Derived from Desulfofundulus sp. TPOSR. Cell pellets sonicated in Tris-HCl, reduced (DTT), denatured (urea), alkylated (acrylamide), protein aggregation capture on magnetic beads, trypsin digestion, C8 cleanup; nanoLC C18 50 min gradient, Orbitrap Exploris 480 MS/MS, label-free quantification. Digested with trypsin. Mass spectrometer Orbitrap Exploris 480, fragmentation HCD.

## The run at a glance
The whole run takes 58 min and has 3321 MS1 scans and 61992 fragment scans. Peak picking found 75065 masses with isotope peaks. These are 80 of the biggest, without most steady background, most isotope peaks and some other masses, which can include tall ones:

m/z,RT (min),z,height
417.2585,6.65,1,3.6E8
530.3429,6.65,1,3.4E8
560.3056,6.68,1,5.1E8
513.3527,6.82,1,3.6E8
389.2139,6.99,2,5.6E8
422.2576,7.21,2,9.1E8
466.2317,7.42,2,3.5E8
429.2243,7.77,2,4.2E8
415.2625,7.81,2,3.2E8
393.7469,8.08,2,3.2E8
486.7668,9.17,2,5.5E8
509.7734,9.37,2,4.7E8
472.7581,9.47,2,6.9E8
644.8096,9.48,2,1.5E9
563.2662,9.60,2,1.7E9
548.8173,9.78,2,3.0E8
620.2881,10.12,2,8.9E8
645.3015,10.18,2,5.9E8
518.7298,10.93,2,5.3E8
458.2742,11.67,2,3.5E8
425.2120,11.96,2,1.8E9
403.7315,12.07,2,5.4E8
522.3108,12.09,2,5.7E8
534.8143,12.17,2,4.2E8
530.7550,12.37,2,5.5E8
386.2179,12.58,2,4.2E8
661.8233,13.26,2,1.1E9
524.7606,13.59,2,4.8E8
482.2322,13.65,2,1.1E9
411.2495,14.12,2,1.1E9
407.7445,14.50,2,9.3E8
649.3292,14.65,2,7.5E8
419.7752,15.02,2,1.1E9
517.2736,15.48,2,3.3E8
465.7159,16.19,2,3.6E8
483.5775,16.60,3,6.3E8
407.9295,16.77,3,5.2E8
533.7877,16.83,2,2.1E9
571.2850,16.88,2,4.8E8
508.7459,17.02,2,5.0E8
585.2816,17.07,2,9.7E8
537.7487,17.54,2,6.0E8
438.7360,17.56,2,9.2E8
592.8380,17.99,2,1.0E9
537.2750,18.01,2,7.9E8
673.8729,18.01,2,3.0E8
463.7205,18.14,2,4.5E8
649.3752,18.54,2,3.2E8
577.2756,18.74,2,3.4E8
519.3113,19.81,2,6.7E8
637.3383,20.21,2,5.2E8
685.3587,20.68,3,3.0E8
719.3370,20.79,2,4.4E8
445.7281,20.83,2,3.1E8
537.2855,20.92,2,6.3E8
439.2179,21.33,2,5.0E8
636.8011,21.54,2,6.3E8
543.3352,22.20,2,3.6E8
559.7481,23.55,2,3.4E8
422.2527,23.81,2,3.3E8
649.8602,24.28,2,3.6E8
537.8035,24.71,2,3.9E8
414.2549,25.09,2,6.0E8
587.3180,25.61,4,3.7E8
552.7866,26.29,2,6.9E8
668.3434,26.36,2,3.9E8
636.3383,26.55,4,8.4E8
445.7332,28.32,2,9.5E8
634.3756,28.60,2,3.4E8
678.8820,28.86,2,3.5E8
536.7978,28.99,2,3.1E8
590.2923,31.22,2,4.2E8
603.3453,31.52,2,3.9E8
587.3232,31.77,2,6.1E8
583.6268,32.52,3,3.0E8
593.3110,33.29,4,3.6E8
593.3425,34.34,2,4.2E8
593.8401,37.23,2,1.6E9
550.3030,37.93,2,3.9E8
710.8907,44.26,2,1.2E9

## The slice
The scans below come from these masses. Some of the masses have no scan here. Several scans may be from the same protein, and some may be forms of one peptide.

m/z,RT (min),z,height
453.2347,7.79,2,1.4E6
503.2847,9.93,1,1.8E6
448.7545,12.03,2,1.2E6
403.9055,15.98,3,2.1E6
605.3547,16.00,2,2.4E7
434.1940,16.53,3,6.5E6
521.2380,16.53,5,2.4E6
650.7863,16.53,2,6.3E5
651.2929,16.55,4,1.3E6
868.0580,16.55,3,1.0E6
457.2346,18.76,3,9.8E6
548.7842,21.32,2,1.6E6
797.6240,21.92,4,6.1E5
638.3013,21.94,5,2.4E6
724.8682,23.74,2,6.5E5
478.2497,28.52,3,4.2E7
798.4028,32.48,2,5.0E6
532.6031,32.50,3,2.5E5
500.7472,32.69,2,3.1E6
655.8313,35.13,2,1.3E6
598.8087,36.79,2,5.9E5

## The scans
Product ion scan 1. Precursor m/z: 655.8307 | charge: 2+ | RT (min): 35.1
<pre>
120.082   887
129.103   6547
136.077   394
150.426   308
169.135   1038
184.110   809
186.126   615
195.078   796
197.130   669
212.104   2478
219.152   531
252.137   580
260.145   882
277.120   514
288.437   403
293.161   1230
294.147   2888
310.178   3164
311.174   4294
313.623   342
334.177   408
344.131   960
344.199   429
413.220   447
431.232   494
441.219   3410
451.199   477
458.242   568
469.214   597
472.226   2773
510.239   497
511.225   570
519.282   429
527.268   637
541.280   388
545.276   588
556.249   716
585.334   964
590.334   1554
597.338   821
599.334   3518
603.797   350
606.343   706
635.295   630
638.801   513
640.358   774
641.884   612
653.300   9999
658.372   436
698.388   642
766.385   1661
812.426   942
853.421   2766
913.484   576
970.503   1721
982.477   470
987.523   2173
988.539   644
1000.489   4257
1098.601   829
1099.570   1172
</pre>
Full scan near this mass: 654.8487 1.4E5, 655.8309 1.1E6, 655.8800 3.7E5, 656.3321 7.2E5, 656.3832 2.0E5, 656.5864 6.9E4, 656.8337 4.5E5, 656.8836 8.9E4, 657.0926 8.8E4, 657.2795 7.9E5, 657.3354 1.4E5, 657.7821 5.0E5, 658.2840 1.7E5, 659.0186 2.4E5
Peak labels:
ion	m/z
y2	310.178
y3	441.219
y4	556.249
y5	653.300
y6	766.385
y7	853.421
y8	1000.489
b2	212.104
b3	311.174
b4	458.242
b5	545.276
y5-H2O	635.295
y8-H2O	982.477
y9-H2O(2+)	541.280
b2-NH3	195.078
b3-H2O	293.161
b3-NH3	294.147
b5-H2O	527.268
a2	184.110
int. PV-CO	169.135
int. PV	197.130
int. MK	260.145
int. VFS	334.177
int. PDM	344.131
int. PVF	344.199
int. PVFS	431.232
int. PDMK	472.226
immonium F	120.082
immonium Y	136.077
Best hit: NPVFSLPDMKY
Confidence: very strong
Lower-ranked matches: none
From: sulfate adenylyltransferase (SAMN02745219_03055, A0A1M6L4S9, Desulfofundulus thermosubterraneus)

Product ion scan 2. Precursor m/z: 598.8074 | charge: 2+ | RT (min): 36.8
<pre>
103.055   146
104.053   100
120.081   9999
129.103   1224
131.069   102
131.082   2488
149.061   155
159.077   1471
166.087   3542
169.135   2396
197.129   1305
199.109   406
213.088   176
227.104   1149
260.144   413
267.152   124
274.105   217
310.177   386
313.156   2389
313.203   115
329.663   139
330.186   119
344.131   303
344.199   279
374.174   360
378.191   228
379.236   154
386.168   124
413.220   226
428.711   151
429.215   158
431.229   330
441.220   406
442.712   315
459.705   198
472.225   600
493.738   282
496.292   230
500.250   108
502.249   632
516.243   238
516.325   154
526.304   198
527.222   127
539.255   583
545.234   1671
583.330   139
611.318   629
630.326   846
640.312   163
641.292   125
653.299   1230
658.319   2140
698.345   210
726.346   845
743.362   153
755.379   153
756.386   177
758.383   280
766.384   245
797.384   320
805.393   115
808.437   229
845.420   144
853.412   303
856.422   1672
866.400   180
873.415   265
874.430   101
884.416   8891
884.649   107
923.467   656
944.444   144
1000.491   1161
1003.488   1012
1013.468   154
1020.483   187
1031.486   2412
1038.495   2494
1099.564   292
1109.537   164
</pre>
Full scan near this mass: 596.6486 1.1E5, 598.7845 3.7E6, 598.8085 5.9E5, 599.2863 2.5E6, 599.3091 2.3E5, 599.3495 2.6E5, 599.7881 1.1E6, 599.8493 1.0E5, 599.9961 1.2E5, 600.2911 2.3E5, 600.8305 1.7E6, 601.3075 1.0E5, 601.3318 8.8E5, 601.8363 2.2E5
Compared with scan 1, this peptide measures about 114.05 Da lighter. The peaks in common include that scan's y2, y3, y5, y6, y7 and y8. Shifted by that mass: that scan's b3 to 197.129 (b2 here), b4 to 344.199 (b3 here), b5 to 431.229 (b4 here).
Peak labels:
ion	m/z
y2	310.177
y3	441.220
y5	653.299
y6	766.384
y7	853.412
y8	1000.491
y9	1099.564
b2	197.129
b3	344.199
b4	431.229
b7	756.386
b4-H2O	413.220
b5-H2O	526.304
a2	169.135
int. PDM	344.131
int. PDMK	472.225
immonium M	104.053
immonium F	120.081
Best hit: PVFSLPDMKY
Confidence: strong
Lower-ranked matches: none
From: sulfate adenylyltransferase (SAMN02745219_03055, A0A1M6L4S9, Desulfofundulus thermosubterraneus)

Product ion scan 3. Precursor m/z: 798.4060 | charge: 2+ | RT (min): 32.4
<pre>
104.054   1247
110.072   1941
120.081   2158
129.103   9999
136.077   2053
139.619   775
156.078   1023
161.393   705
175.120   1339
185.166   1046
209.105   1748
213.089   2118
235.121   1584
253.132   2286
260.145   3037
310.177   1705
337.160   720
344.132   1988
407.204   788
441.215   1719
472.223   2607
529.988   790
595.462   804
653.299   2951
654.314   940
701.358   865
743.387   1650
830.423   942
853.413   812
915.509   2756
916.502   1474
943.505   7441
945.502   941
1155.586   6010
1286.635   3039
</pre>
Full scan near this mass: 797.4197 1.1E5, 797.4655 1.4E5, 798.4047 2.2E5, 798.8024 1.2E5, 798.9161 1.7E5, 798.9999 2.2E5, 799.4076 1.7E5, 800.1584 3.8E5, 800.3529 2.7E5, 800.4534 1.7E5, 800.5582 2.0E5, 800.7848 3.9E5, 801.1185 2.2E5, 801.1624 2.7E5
Against scan 1, this peptide measures about 285.15 Da heavier. Recurring here: scan 1's y2, y3, y5 and y7. Moved by the same mass: scan 1's b4 to 743.387 (b6 here), b5 to 830.423 (b7 here).
Peak labels:
ion	m/z
y2	310.177
y3	441.215
y5	653.299
y7	853.413
b6	743.387
b7	830.423
b8	943.505
b10	1155.586
b11	1286.635
b7-NH3(2+)	407.204
a8	915.509
int. PD	213.089
int. MK	260.145
int. PDM	344.132
int. PDMK	472.223
immonium M	104.054
immonium F	120.081
immonium Y	136.077
Best hit: ERNPVFSLPDMKY
Confidence: strong
Lower-ranked matches: none
From: sulfate adenylyltransferase (SAMN02745219_03055, A0A1M6L4S9, Desulfofundulus thermosubterraneus)

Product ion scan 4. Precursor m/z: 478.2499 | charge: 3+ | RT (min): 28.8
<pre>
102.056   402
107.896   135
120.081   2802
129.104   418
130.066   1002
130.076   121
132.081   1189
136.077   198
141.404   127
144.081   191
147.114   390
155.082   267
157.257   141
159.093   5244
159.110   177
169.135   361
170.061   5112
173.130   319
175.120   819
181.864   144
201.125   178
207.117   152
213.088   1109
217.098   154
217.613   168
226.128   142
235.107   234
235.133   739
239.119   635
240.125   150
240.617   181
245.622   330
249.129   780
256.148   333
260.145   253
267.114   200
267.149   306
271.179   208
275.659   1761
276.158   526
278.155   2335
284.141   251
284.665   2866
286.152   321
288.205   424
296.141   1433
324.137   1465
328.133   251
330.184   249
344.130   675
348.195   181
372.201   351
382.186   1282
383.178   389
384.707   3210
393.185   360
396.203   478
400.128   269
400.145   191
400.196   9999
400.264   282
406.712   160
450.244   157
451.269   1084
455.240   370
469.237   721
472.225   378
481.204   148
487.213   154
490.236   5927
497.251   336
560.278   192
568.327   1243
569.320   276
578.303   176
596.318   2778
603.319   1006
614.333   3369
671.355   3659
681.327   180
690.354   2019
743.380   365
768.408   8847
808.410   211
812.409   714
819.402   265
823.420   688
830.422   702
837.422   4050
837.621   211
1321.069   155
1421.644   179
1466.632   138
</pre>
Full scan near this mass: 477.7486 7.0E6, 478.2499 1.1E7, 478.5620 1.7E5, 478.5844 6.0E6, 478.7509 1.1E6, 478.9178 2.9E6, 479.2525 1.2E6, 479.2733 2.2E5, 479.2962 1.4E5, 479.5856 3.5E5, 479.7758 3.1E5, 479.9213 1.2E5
Against scan 3, this peptide measures about 163.07 Da lighter. Recurring here: that scan's b6 and b7. Moved by the same mass: scan 3's y5 to 490.236 (y4 here), y7 to 690.354 (y6 here).
Peak labels:
ion	m/z
y1	147.114
y2	278.155
y3	393.185
y4	490.236
y4(2+)	245.622
y5	603.319
y6	690.354
y7	837.422
b2	286.152
b3	400.196
b4	497.251
b4(2+)	249.129
b5	596.318
b6	743.380
b6(2+)	372.201
b7	830.422
b10(2+)	578.303
y1-H2O	129.104
y2-H2O	260.145
y4-H2O	472.225
y7-H2O	819.402
b3-H2O	382.186
b4-H2O(2+)	240.125
b4-NH3(2+)	240.617
b7-H2O	812.409
b7-H2O(2+)	406.712
a1	102.056
a5	568.327
int. SL-CO	173.130
int. SL	201.125
int. PD	213.088
int. FSL-H2O	330.184
int. PDM	344.130
int. FSL	348.195
immonium F	120.081
Best hit: ERNPVFSLPDMK
Confidence: very strong
Lower-ranked matches: none
From: sulfate adenylyltransferase (SAMN02745219_03055, A0A1M6L4S9, Desulfofundulus thermosubterraneus)
Apparently also in the isolation window: WPGYYIR, charge 2, m/z 477.75; its peaks: y1 175.120, b2 284.141, y2 288.205, y3 451.269, y4 614.333, y5 671.355, y6 768.408

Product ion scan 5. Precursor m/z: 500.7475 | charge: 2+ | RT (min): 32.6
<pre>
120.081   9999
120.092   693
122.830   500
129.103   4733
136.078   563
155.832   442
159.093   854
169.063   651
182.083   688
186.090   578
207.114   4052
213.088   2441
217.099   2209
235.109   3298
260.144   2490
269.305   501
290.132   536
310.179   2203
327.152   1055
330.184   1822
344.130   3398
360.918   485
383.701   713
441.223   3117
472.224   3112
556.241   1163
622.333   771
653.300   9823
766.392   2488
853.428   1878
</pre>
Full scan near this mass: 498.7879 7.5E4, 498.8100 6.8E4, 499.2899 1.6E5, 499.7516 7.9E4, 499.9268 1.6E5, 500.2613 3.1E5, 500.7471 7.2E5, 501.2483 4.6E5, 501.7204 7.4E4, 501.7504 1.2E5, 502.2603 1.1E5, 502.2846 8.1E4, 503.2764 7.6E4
Against scan 2, this peptide measures about 196.12 Da lighter. The peaks in common include that scan's y2, y3, y5, y6 and y7. Moved by the same mass: that scan's b4 to 235.109 (b2 here).
Peak labels:
ion	m/z
y1	182.083
y2	310.179
y3	441.223
y4	556.241
y5	653.300
y5(2+)	327.152
y6	766.392
y6(2+)	383.701
y7	853.428
b2	235.109
b2-H2O	217.099
b3-H2O	330.184
a2	207.114
int. PD	213.088
int. MK	260.144
int. PDM	344.130
int. PDMK	472.224
immonium F	120.081
immonium Y	136.078
Best hit: FSLPDMKY
Confidence: very strong
Lower-ranked matches: none
From: sulfate adenylyltransferase (SAMN02745219_03055, A0A1M6L4S9, Desulfofundulus thermosubterraneus)

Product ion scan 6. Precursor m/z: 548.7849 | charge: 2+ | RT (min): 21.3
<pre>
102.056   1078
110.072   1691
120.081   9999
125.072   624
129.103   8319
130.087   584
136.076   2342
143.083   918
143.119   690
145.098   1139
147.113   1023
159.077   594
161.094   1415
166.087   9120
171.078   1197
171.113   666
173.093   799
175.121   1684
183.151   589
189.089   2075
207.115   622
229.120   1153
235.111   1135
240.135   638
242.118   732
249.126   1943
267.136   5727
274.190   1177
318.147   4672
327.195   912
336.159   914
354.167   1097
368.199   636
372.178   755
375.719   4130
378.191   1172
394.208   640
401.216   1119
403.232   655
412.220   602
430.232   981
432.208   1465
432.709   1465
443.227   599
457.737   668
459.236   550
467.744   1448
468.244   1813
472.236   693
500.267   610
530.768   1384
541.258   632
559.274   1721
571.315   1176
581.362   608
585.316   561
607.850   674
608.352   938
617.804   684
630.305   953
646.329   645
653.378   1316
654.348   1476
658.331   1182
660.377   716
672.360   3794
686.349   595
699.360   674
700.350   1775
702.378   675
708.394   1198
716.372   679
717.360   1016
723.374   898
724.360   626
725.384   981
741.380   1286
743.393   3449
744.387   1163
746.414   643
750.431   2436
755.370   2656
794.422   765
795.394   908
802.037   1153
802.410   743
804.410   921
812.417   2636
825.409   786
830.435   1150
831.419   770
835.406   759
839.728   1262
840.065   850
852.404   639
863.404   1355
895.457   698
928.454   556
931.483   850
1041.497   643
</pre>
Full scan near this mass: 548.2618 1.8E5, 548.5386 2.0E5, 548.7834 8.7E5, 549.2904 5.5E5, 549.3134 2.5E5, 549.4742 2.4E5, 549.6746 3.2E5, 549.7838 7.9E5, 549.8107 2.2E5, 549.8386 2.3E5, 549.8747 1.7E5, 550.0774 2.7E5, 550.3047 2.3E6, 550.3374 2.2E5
Peak labels:
ion	m/z
y1	166.087
y2	267.136
y3	354.167
b2	173.093
b4	430.232
b5	559.274
b6	672.360
b7	743.393
b8	830.435
b9	931.483
y2-H2O	249.126
y3-H2O	336.159
b4-H2O	412.220
b5-H2O	541.258
b6-H2O	654.348
b7-H2O	725.384
b8-H2O	812.417
a2	145.098
int. EEL	372.178
immonium E	102.056
immonium F	120.081
Best hit: ATKEELASTF
Confidence: very strong
Lower-ranked matches: none
From: Winged helix-turn-helix DNA-binding (SAMN02745219_00473, A0A1M6BPY5, Desulfofundulus thermosubterraneus)

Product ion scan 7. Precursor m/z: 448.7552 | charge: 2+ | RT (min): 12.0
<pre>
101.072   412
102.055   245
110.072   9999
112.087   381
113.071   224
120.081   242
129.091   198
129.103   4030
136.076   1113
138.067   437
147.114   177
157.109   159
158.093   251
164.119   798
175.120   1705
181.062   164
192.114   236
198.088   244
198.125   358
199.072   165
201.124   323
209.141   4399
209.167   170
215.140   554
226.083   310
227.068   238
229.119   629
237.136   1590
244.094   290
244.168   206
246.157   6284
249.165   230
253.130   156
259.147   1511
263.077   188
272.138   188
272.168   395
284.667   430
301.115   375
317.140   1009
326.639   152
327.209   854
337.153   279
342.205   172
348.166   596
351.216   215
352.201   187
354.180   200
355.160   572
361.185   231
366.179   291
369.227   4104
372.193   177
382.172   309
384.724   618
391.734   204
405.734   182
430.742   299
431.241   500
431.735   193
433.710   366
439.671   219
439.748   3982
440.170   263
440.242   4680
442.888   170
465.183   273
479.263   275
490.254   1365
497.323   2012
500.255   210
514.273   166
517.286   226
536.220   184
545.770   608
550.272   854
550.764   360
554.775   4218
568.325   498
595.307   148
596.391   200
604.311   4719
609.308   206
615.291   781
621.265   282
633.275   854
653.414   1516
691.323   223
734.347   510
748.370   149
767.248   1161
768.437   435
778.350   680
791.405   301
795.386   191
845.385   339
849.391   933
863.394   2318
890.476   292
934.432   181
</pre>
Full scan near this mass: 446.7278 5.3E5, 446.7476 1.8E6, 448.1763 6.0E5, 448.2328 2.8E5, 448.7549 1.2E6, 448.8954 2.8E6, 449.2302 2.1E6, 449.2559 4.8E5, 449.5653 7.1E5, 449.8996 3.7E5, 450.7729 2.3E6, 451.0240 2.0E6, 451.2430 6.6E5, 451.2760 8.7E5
Peak labels:
ion	m/z
y1	175.120
y3	369.227
y4	497.323
y4(2+)	249.165
y5	596.391
y6	653.414
y6(2+)	327.209
y7	768.437
y7(2+)	384.724
b2	244.094
b3	301.115
y1-H2O	157.109
y1-NH3	158.093
y3-H2O	351.216
y3-NH3	352.201
b2-H2O	226.083
b2-NH3	227.068
b4-H2O	382.172
a1	101.072
p-H2O(2+)	439.748
p-NH3(2+)	440.242
immonium R-NH3	112.087
Best hit: QDGVKPPR
Confidence: very strong
Lower-ranked matches: none
From: sulfate adenylyltransferase (SAMN02745219_03055, A0A1M6L4S9, Desulfofundulus thermosubterraneus)

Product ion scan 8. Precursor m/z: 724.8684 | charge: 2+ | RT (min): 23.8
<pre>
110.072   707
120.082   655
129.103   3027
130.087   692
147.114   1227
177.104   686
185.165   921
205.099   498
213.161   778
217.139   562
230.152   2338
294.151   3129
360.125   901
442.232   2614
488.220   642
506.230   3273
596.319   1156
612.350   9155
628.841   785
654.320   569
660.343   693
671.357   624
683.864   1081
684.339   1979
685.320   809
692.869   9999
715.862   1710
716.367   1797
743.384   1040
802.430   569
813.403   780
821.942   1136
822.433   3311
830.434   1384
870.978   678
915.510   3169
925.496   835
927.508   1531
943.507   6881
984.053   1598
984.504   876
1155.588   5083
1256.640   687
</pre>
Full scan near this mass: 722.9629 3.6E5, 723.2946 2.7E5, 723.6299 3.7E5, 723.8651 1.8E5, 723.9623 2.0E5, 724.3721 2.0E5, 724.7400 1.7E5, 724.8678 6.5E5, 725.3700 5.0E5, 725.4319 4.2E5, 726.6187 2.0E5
Relative to scan 4, the neutral mass is about 15.99 Da heavier. The peaks in common include scan 4's b5, b6 and y1. Moved by the same mass: scan 4's y2 to 294.151, y4 to 506.230.
Peak labels:
ion	m/z
y1	147.114
y2	294.151
y4	506.230
y11(2+)	660.343
b5	596.319
b6	743.384
b8	943.507
b10	1155.588
y1-H2O	129.103
y1-NH3	130.087
y2-CH4SO	230.152
y4-CH4SO	442.232
y4-H2O	488.220
b7-NH3	813.403
b8-H2O	925.496
a8	915.510
p-CH4SO(2+)	692.869
p-H2O(2+)	715.862
int. PDM[Oxidation]	360.125
immonium F	120.082
p-H2O(2+) isotope	716.367
Best hit: ERNPVFSLPDM[Oxidation]K
Confidence: very strong
Lower-ranked matches: none
From: sulfate adenylyltransferase (SAMN02745219_03055, A0A1M6L4S9, Desulfofundulus thermosubterraneus)

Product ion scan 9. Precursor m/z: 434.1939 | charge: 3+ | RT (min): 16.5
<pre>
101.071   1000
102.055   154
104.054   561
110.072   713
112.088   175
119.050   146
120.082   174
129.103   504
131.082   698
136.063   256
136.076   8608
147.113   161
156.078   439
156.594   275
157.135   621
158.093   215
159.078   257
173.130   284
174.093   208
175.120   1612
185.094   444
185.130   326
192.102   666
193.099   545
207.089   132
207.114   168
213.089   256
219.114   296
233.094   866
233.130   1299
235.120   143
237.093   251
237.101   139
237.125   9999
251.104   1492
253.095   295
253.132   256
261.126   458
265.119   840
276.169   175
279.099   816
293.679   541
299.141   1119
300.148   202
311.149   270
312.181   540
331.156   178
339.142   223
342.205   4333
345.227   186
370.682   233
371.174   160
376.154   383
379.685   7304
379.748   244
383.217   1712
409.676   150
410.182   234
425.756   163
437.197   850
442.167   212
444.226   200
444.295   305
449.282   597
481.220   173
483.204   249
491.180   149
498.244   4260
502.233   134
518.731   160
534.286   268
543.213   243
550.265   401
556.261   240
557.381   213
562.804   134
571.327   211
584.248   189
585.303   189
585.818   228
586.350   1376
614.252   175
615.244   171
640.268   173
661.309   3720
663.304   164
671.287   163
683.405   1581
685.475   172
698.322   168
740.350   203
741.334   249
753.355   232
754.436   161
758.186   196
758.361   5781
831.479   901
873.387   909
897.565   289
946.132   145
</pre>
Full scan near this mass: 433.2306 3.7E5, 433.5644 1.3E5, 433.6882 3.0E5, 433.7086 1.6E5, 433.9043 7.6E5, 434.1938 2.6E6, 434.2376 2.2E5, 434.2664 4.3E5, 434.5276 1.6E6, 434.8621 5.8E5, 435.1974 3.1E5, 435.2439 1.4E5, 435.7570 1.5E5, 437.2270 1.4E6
Peak labels:
ion	m/z
y1	175.120
y2	312.181
y2(2+)	156.594
y3	383.217
y4	498.244
y5	661.309
y5(2+)	331.156
y6	758.361
y6(2+)	379.685
y7	873.387
y7(2+)	437.197
y8(2+)	518.731
b2	265.119
b4	543.213
b5	640.268
y1-NH3	158.093
y4-NH3	481.220
y6-H2O	740.350
y6-NH3	741.334
y6-H2O(2+)	370.682
y6-NH3(2+)	371.174
a2	237.125
int. DP-CO	185.094
int. DP	213.089
int. PY-CO	233.130
int. YD-CO	251.104
int. PY	261.126
int. YD	279.099
int. YDP	376.154
int. DPYD	491.180
int. PYDAH	584.248
immonium H	110.072
immonium R-NH3	112.088
immonium Y	136.076
Best hit: TYYDPYDAHR
Confidence: very strong
Lower-ranked matches: none
From: sulfate adenylyltransferase (SAMN02745219_03055, A0A1M6L4S9, Desulfofundulus thermosubterraneus)

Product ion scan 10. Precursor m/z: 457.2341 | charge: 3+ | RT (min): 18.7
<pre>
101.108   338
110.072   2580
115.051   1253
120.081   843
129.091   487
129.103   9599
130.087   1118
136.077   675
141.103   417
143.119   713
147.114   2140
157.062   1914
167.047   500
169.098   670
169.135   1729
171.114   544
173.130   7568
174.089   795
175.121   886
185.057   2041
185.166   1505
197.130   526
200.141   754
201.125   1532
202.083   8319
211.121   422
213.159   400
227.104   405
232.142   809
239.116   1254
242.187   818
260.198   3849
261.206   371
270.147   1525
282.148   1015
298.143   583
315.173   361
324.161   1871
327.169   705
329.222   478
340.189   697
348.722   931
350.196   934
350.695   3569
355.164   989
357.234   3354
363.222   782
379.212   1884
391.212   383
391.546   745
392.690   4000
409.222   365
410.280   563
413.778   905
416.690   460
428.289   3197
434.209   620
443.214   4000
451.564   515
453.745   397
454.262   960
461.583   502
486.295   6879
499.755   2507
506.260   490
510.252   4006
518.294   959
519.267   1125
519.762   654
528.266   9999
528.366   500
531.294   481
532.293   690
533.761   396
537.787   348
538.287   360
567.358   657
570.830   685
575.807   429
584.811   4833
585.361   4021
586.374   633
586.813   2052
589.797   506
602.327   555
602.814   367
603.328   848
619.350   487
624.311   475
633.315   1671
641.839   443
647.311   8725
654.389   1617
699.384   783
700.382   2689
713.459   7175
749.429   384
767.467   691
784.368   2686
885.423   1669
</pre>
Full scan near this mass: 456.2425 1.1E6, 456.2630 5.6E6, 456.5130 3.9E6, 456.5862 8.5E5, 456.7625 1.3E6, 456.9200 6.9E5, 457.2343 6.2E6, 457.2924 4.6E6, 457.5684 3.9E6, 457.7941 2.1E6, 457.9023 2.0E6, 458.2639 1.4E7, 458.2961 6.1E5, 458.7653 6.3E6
Peak labels:
ion	m/z
y1	175.121
y2	232.142
y3	379.212
y4	510.252
y5	647.311
y5(2+)	324.161
y6	784.368
y6(2+)	392.690
y7	885.423
y7(2+)	443.214
y8(2+)	499.755
y9(2+)	528.266
y10(2+)	584.811
y11(2+)	641.839
b2	202.083
b3	315.173
y7-H2O(2+)	434.209
y9-H2O(2+)	519.267
y9-NH3(2+)	519.762
y10-H2O(2+)	575.807
y11-NH3(2+)	633.315
b2-NH3	185.057
b3-NH3	298.143
b4-NH3	355.164
a2	174.089
p-NH3(3+)	451.564
int. LG-CO	143.119
int. LG	171.114
int. TH-CO	211.121
int. TH	239.116
int. GLTH	409.222
immonium H	110.072
immonium F	120.081
Best hit: SNLGLTHHMFGR
Confidence: very strong
Lower-ranked matches: none
From: sulfate adenylyltransferase (SAMN02745219_03055, A0A1M6L4S9, Desulfofundulus thermosubterraneus)

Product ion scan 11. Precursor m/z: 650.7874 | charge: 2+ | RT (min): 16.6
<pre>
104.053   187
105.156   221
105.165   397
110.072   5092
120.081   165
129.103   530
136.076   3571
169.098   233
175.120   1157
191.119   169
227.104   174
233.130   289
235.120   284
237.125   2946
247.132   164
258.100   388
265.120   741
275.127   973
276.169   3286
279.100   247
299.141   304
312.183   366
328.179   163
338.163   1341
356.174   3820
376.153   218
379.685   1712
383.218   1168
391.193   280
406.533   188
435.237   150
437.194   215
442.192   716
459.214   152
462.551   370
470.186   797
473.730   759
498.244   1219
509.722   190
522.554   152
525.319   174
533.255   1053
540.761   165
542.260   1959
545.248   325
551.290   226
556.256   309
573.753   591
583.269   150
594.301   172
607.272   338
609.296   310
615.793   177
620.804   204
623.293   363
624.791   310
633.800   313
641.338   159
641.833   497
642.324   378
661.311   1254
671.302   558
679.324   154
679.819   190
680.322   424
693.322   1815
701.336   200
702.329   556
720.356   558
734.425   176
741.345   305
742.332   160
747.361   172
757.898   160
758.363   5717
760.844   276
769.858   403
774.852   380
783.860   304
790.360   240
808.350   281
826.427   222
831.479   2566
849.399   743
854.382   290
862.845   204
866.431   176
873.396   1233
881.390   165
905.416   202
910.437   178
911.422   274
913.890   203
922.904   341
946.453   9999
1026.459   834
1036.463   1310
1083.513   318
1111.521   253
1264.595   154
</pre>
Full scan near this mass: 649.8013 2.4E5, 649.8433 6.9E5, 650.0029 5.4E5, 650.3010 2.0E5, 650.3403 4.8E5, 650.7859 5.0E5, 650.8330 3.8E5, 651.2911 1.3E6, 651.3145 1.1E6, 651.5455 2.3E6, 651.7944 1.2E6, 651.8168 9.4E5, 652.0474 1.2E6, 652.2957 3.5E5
Same neutral mass as scan 9, in a different charge state and at about the same time. The peaks in common include that scan's y2, y3, y4, y5, y6, y6(2+), y7 and y7(2+).
Peak labels:
ion	m/z
y1	175.120
y2	312.183
y3	383.218
y4	498.244
y5	661.311
y6	758.363
y6(2+)	379.685
y7	873.396
y7(2+)	437.194
y8	1036.463
b2	265.120
y6-NH3	741.345
y8-H2O(2+)	509.722
a2	237.125
int. YDP	376.153
immonium H	110.072
immonium Y	136.076
Best hit: TYYDPYDAHR
Confidence: very strong
Lower-ranked matches: none
From: sulfate adenylyltransferase (SAMN02745219_03055, A0A1M6L4S9, Desulfofundulus thermosubterraneus)

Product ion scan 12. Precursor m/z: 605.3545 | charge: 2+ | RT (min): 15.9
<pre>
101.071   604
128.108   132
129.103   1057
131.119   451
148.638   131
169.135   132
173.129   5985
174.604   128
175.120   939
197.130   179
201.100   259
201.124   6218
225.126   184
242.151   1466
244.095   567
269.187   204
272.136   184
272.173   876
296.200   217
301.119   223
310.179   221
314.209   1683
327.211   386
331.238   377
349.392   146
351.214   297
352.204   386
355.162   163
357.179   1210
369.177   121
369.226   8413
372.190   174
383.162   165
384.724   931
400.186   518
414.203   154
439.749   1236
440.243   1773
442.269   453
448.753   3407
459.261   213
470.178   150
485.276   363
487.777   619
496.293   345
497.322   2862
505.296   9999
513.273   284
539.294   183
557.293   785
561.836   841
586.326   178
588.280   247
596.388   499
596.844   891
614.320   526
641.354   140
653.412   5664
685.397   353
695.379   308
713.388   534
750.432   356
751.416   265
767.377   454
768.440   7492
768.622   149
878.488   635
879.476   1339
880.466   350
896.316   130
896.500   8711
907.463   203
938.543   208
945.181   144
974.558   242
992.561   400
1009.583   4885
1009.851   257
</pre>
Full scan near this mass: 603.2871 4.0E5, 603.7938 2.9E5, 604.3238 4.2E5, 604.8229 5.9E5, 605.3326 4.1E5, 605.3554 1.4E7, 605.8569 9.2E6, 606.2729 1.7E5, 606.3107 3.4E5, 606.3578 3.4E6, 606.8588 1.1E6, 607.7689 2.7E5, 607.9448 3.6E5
Against scan 7, this peptide measures about 313.20 Da heavier. Recurring here: scan 7's y1, y3, y4, y5, y6, y6(2+), y7 and y7(2+). Shifted by that mass: that scan's b2 to 557.293 (b5 here), b3 to 614.320 (b6 here).
Peak labels:
ion	m/z
y1	175.120
y2	272.173
y3	369.226
y4	497.322
y5	596.388
y6	653.412
y6(2+)	327.211
y7	768.440
y7(2+)	384.724
y8	896.500
y8(2+)	448.753
y9	1009.583
y9(2+)	505.296
y10(2+)	561.836
b2	201.124
b3	314.209
b4	442.269
b5	557.293
b6	614.320
b7	713.388
b9	938.543
y3-H2O	351.214
y3-NH3	352.204
y7-H2O	750.432
y7-NH3	751.416
y8-H2O	878.488
y8-NH3	879.476
y8-H2O(2+)	439.749
y8-NH3(2+)	440.243
y9-NH3	992.561
y9-H2O(2+)	496.293
b3-H2O	296.200
b7-H2O	695.379
a2	173.129
a6	586.326
p-NH3(2+)	596.844
int. IQ	242.151
int. QD	244.095
int. IQD	357.179
int. QDGV	400.186
int. IQDG	414.203
immonium Q	101.071
Best hit: SIIQDGVKPPR
Confidence: very strong
Lower-ranked matches: none
From: sulfate adenylyltransferase (SAMN02745219_03055, A0A1M6L4S9, Desulfofundulus thermosubterraneus)

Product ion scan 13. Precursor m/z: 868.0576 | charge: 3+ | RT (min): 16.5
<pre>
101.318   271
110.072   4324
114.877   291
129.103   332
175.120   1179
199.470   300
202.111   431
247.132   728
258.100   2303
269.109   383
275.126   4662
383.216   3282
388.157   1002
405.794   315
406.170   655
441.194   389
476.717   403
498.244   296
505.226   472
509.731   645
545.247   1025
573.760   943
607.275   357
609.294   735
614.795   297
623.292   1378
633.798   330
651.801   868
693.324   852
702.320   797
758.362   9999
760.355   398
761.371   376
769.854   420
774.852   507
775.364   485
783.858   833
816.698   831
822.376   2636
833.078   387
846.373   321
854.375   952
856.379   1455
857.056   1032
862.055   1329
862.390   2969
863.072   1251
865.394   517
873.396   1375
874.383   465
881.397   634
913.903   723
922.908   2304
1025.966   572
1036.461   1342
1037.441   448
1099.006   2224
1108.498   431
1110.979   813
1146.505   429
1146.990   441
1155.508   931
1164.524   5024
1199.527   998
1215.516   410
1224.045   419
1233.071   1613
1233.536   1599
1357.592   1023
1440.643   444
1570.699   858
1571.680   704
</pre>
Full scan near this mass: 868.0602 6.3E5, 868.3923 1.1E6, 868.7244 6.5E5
Relative to scan 11, the neutral mass is about 1301.59 Da heavier. The two peak together, so the shorter may have broken off the longer in the ion source. The peaks in common include that scan's y1, y3, y4, y6, y7 and y8.
Peak labels:
ion	m/z
y1	175.120
y3	383.216
y4	498.244
y6	758.362
y7	873.396
y8	1036.461
y9	1199.527
y11	1357.592
y19(2+)	1099.006
y20(2+)	1164.524
y21(2+)	1233.071
y21(3+)	822.376
b2	275.126
b3	406.170
b7	881.397
b7(2+)	441.194
b8(2+)	509.731
b9(2+)	545.247
b10	1146.505
b10(2+)	573.760
b11(2+)	623.292
b12(2+)	651.801
b13(2+)	702.320
b14(2+)	783.858
b15(2+)	865.394
b16(2+)	922.908
y20-H2O(2+)	1155.508
y21-H2O(2+)	1224.045
b3-H2O	388.157
b13-H2O(2+)	693.324
b14-H2O(2+)	774.852
b15-H2O(2+)	856.379
b16-H2O(2+)	913.903
a2	247.132
p-H2O(3+)	862.055
p-NH3(3+)	862.390
int. HM	269.109
immonium H	110.072
Best hit: HHMFGRDHAGVGTYYDPYDAHR
Confidence: very strong
Lower-ranked matches: none
From: sulfate adenylyltransferase (SAMN02745219_03055, A0A1M6L4S9, Desulfofundulus thermosubterraneus)

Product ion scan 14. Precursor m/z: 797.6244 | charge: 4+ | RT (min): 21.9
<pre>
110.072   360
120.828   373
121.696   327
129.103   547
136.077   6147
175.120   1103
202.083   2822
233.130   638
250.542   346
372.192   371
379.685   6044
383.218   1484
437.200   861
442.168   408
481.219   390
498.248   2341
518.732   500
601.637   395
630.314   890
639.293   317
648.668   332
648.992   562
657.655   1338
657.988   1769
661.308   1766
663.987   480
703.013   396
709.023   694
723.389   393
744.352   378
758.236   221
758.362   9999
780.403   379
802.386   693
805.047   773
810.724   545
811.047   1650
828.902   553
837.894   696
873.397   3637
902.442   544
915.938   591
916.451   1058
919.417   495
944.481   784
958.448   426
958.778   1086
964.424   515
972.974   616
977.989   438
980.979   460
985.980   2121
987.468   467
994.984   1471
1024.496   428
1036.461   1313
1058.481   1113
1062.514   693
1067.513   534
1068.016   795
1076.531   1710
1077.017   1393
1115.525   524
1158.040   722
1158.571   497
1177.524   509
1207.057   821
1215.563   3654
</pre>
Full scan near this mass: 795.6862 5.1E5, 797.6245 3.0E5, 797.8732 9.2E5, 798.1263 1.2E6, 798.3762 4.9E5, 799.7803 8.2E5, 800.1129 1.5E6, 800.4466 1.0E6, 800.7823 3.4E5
Against scan 13, this peptide measures about 585.32 Da heavier. The peaks in common include that scan's y1, y3, y4, y6, y7 and y8. Moved by the same mass, divided by the ion's charge: that scan's b8(2+) to 802.386 (b14(2+) here), b9(2+) to 837.894 (b15(2+) here), b11(2+) to 915.938 (b17(2+) here), b13(2+) to 994.984 (b19(2+) here), b14(2+) to 1076.531 (b20(2+) here).
Peak labels:
ion	m/z
y1	175.120
y3	383.218
y4	498.248
y5	661.308
y6	758.362
y6(2+)	379.685
y7	873.397
y7(2+)	437.200
y8	1036.461
y8(2+)	518.732
y25(3+)	958.448
b2	202.083
b4	372.192
b7	723.389
b14(2+)	802.386
b15(2+)	837.894
b17(2+)	915.938
b19(2+)	994.984
b20(2+)	1076.531
b21(2+)	1158.040
b22(2+)	1215.563
b22(3+)	810.724
y4-NH3	481.219
b15-H2O(2+)	828.902
b19-H2O(2+)	985.980
b20-H2O(2+)	1067.513
b20-NH3(2+)	1068.016
b22-NH3(2+)	1207.057
immonium H	110.072
immonium Y	136.077
y25(3+) isotope	958.778
Best hit: SNLGLTHHMFGRDHAGVGTYYDPYDAHR
Confidence: very strong
Lower-ranked matches: none
From: sulfate adenylyltransferase (SAMN02745219_03055, A0A1M6L4S9, Desulfofundulus thermosubterraneus)

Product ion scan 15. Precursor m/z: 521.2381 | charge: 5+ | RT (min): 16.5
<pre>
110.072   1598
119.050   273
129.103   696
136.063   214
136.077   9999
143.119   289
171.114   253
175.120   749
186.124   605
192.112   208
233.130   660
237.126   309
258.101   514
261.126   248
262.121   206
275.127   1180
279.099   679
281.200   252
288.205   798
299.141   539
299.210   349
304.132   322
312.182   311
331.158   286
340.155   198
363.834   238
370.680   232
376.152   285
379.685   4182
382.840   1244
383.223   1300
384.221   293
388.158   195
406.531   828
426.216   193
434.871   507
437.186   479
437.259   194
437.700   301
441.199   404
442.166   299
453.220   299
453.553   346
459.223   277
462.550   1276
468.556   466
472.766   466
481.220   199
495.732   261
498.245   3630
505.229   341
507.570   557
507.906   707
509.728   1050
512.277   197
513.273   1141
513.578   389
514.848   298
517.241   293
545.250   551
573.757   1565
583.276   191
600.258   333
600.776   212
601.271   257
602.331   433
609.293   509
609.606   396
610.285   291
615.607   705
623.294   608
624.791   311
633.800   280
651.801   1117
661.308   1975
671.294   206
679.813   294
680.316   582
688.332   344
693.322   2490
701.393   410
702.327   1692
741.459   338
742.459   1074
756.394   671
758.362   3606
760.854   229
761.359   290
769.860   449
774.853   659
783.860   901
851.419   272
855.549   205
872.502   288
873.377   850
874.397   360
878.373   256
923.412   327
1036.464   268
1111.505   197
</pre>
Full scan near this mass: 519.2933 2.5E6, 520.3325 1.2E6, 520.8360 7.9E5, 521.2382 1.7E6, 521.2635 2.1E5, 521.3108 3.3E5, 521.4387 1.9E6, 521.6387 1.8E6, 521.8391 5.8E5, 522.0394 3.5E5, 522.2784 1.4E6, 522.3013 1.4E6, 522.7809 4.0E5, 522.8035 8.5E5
Same neutral mass as scan 13, at another charge and at about the same time. Shared peaks include that scan's b11(2+), b12(2+), b13(2+), b14(2+), y1, y4, y6 and y8.
Peak labels:
ion	m/z
y1	175.120
y2	312.182
y3(2+)	192.112
y4	498.245
y5	661.308
y5(2+)	331.158
y6	758.362
y6(2+)	379.685
y8	1036.464
y9(2+)	600.258
y13(3+)	505.229
b2	275.127
b3(3+)	136.063
b7(2+)	441.199
b8(2+)	509.728
b8(3+)	340.155
b9(2+)	545.250
b9(3+)	363.834
b10(2+)	573.757
b10(3+)	382.840
b11(2+)	623.294
b12(2+)	651.801
b12(3+)	434.871
b13(2+)	702.327
b13(3+)	468.556
b14(2+)	783.860
b16(3+)	615.607
y4-NH3	481.220
y6-H2O(2+)	370.680
b3-H2O	388.158
b13-H2O(2+)	693.322
b14-H2O(2+)	774.853
int. PY-CO	233.130
int. PY	261.126
int. YD	279.099
int. YDP	376.152
int. YYD	442.166
immonium H	110.072
immonium Y	136.077
Best hit: HHMFGRDHAGVGTYYDPYDAHR
Confidence: very strong
Lower-ranked matches: none
From: sulfate adenylyltransferase (SAMN02745219_03055, A0A1M6L4S9, Desulfofundulus thermosubterraneus)

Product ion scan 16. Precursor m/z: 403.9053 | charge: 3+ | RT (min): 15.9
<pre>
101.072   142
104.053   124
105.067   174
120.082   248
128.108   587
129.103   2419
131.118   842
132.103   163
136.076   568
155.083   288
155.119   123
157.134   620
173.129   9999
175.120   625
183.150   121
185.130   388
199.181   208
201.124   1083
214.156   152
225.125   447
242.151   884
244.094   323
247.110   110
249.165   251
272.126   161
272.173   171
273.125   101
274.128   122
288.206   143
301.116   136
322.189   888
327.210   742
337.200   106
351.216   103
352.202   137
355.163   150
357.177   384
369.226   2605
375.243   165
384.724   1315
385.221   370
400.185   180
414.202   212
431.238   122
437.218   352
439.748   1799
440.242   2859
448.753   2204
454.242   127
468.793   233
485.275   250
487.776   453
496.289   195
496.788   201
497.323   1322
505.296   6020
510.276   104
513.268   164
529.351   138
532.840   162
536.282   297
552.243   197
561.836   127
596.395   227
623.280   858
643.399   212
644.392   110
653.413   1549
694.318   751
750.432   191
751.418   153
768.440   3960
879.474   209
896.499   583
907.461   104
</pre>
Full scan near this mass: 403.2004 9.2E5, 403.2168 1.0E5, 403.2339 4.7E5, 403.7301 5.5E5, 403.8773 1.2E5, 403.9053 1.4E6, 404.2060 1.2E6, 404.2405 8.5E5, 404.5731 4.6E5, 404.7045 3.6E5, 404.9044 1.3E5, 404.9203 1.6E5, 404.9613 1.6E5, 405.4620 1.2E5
The same neutral mass as scan 12, in a different charge state and at about the same time. The peaks in common include scan 12's y6, y6(2+), y7, y7(2+), y8, y8(2+), y9(2+) and y10(2+).
Peak labels:
ion	m/z
y1	175.120
y2	272.173
y3	369.226
y4	497.323
y4(2+)	249.165
y5	596.395
y6	653.413
y6(2+)	327.210
y7	768.440
y7(2+)	384.724
y8	896.499
y8(2+)	448.753
y9(2+)	505.296
y9(3+)	337.200
y10(2+)	561.836
b2	201.124
y3-H2O	351.216
y3-NH3	352.202
y7-H2O	750.432
y7-NH3	751.418
y8-NH3	879.474
y8-H2O(2+)	439.748
y8-NH3(2+)	440.242
y9-H2O(2+)	496.289
a2	173.129
int. IQ-CO	214.156
int. IQ	242.151
int. QD	244.094
int. DGV	272.126
int. QDG	301.116
int. IQD	357.177
int. QDGV	400.185
int. IQDG	414.202
immonium Q	101.072
y9-H2O(2+) isotope	496.788
Best hit: SIIQDGVKPPR
Confidence: very strong
Lower-ranked matches: none
From: sulfate adenylyltransferase (SAMN02745219_03055, A0A1M6L4S9, Desulfofundulus thermosubterraneus)

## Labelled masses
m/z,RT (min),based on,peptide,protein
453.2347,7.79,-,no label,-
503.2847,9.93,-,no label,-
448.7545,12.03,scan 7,QDGVKPPR,sulfate adenylyltransferase (A0A1M6L4S9)
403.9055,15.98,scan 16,SIIQDGVKPPR,sulfate adenylyltransferase (A0A1M6L4S9)
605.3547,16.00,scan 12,SIIQDGVKPPR,sulfate adenylyltransferase (A0A1M6L4S9)
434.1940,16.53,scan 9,TYYDPYDAHR,sulfate adenylyltransferase (A0A1M6L4S9)
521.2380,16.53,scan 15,HHMFGRDHAGVGTYYDPYDAHR,sulfate adenylyltransferase (A0A1M6L4S9)
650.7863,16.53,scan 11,TYYDPYDAHR,sulfate adenylyltransferase (A0A1M6L4S9)
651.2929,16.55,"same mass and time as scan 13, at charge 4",HHMFGRDHAGVGTYYDPYDAHR,sulfate adenylyltransferase (A0A1M6L4S9)
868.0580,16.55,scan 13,HHMFGRDHAGVGTYYDPYDAHR,sulfate adenylyltransferase (A0A1M6L4S9)
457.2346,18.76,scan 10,SNLGLTHHMFGR,sulfate adenylyltransferase (A0A1M6L4S9)
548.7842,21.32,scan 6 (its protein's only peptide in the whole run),ATKEELASTF,Winged helix-turn-helix DNA-binding (A0A1M6BPY5) (rests on one peptide)
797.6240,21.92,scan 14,SNLGLTHHMFGRDHAGVGTYYDPYDAHR,sulfate adenylyltransferase (A0A1M6L4S9)
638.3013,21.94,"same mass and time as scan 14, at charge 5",SNLGLTHHMFGRDHAGVGTYYDPYDAHR,sulfate adenylyltransferase (A0A1M6L4S9)
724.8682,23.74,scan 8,ERNPVFSLPDM[Oxidation]K,sulfate adenylyltransferase (A0A1M6L4S9)
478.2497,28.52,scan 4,ERNPVFSLPDMK,sulfate adenylyltransferase (A0A1M6L4S9)
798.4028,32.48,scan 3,ERNPVFSLPDMKY,sulfate adenylyltransferase (A0A1M6L4S9)
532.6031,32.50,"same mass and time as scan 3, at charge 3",ERNPVFSLPDMKY,sulfate adenylyltransferase (A0A1M6L4S9)
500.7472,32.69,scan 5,FSLPDMKY,sulfate adenylyltransferase (A0A1M6L4S9)
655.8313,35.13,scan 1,NPVFSLPDMKY,sulfate adenylyltransferase (A0A1M6L4S9)
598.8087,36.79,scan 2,PVFSLPDMKY,sulfate adenylyltransferase (A0A1M6L4S9)

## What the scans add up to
- Scans 1, 2, 3, 4, 5, 7, 8, 9, 10, 11, 12, 13, 14, 15 and 16: 11 peptides of sulfate adenylyltransferase (SAMN02745219_03055, A0A1M6L4S9, Desulfofundulus thermosubterraneus). These scans cover residues 288-315, 366-376 and 408-420 of its 420 residues.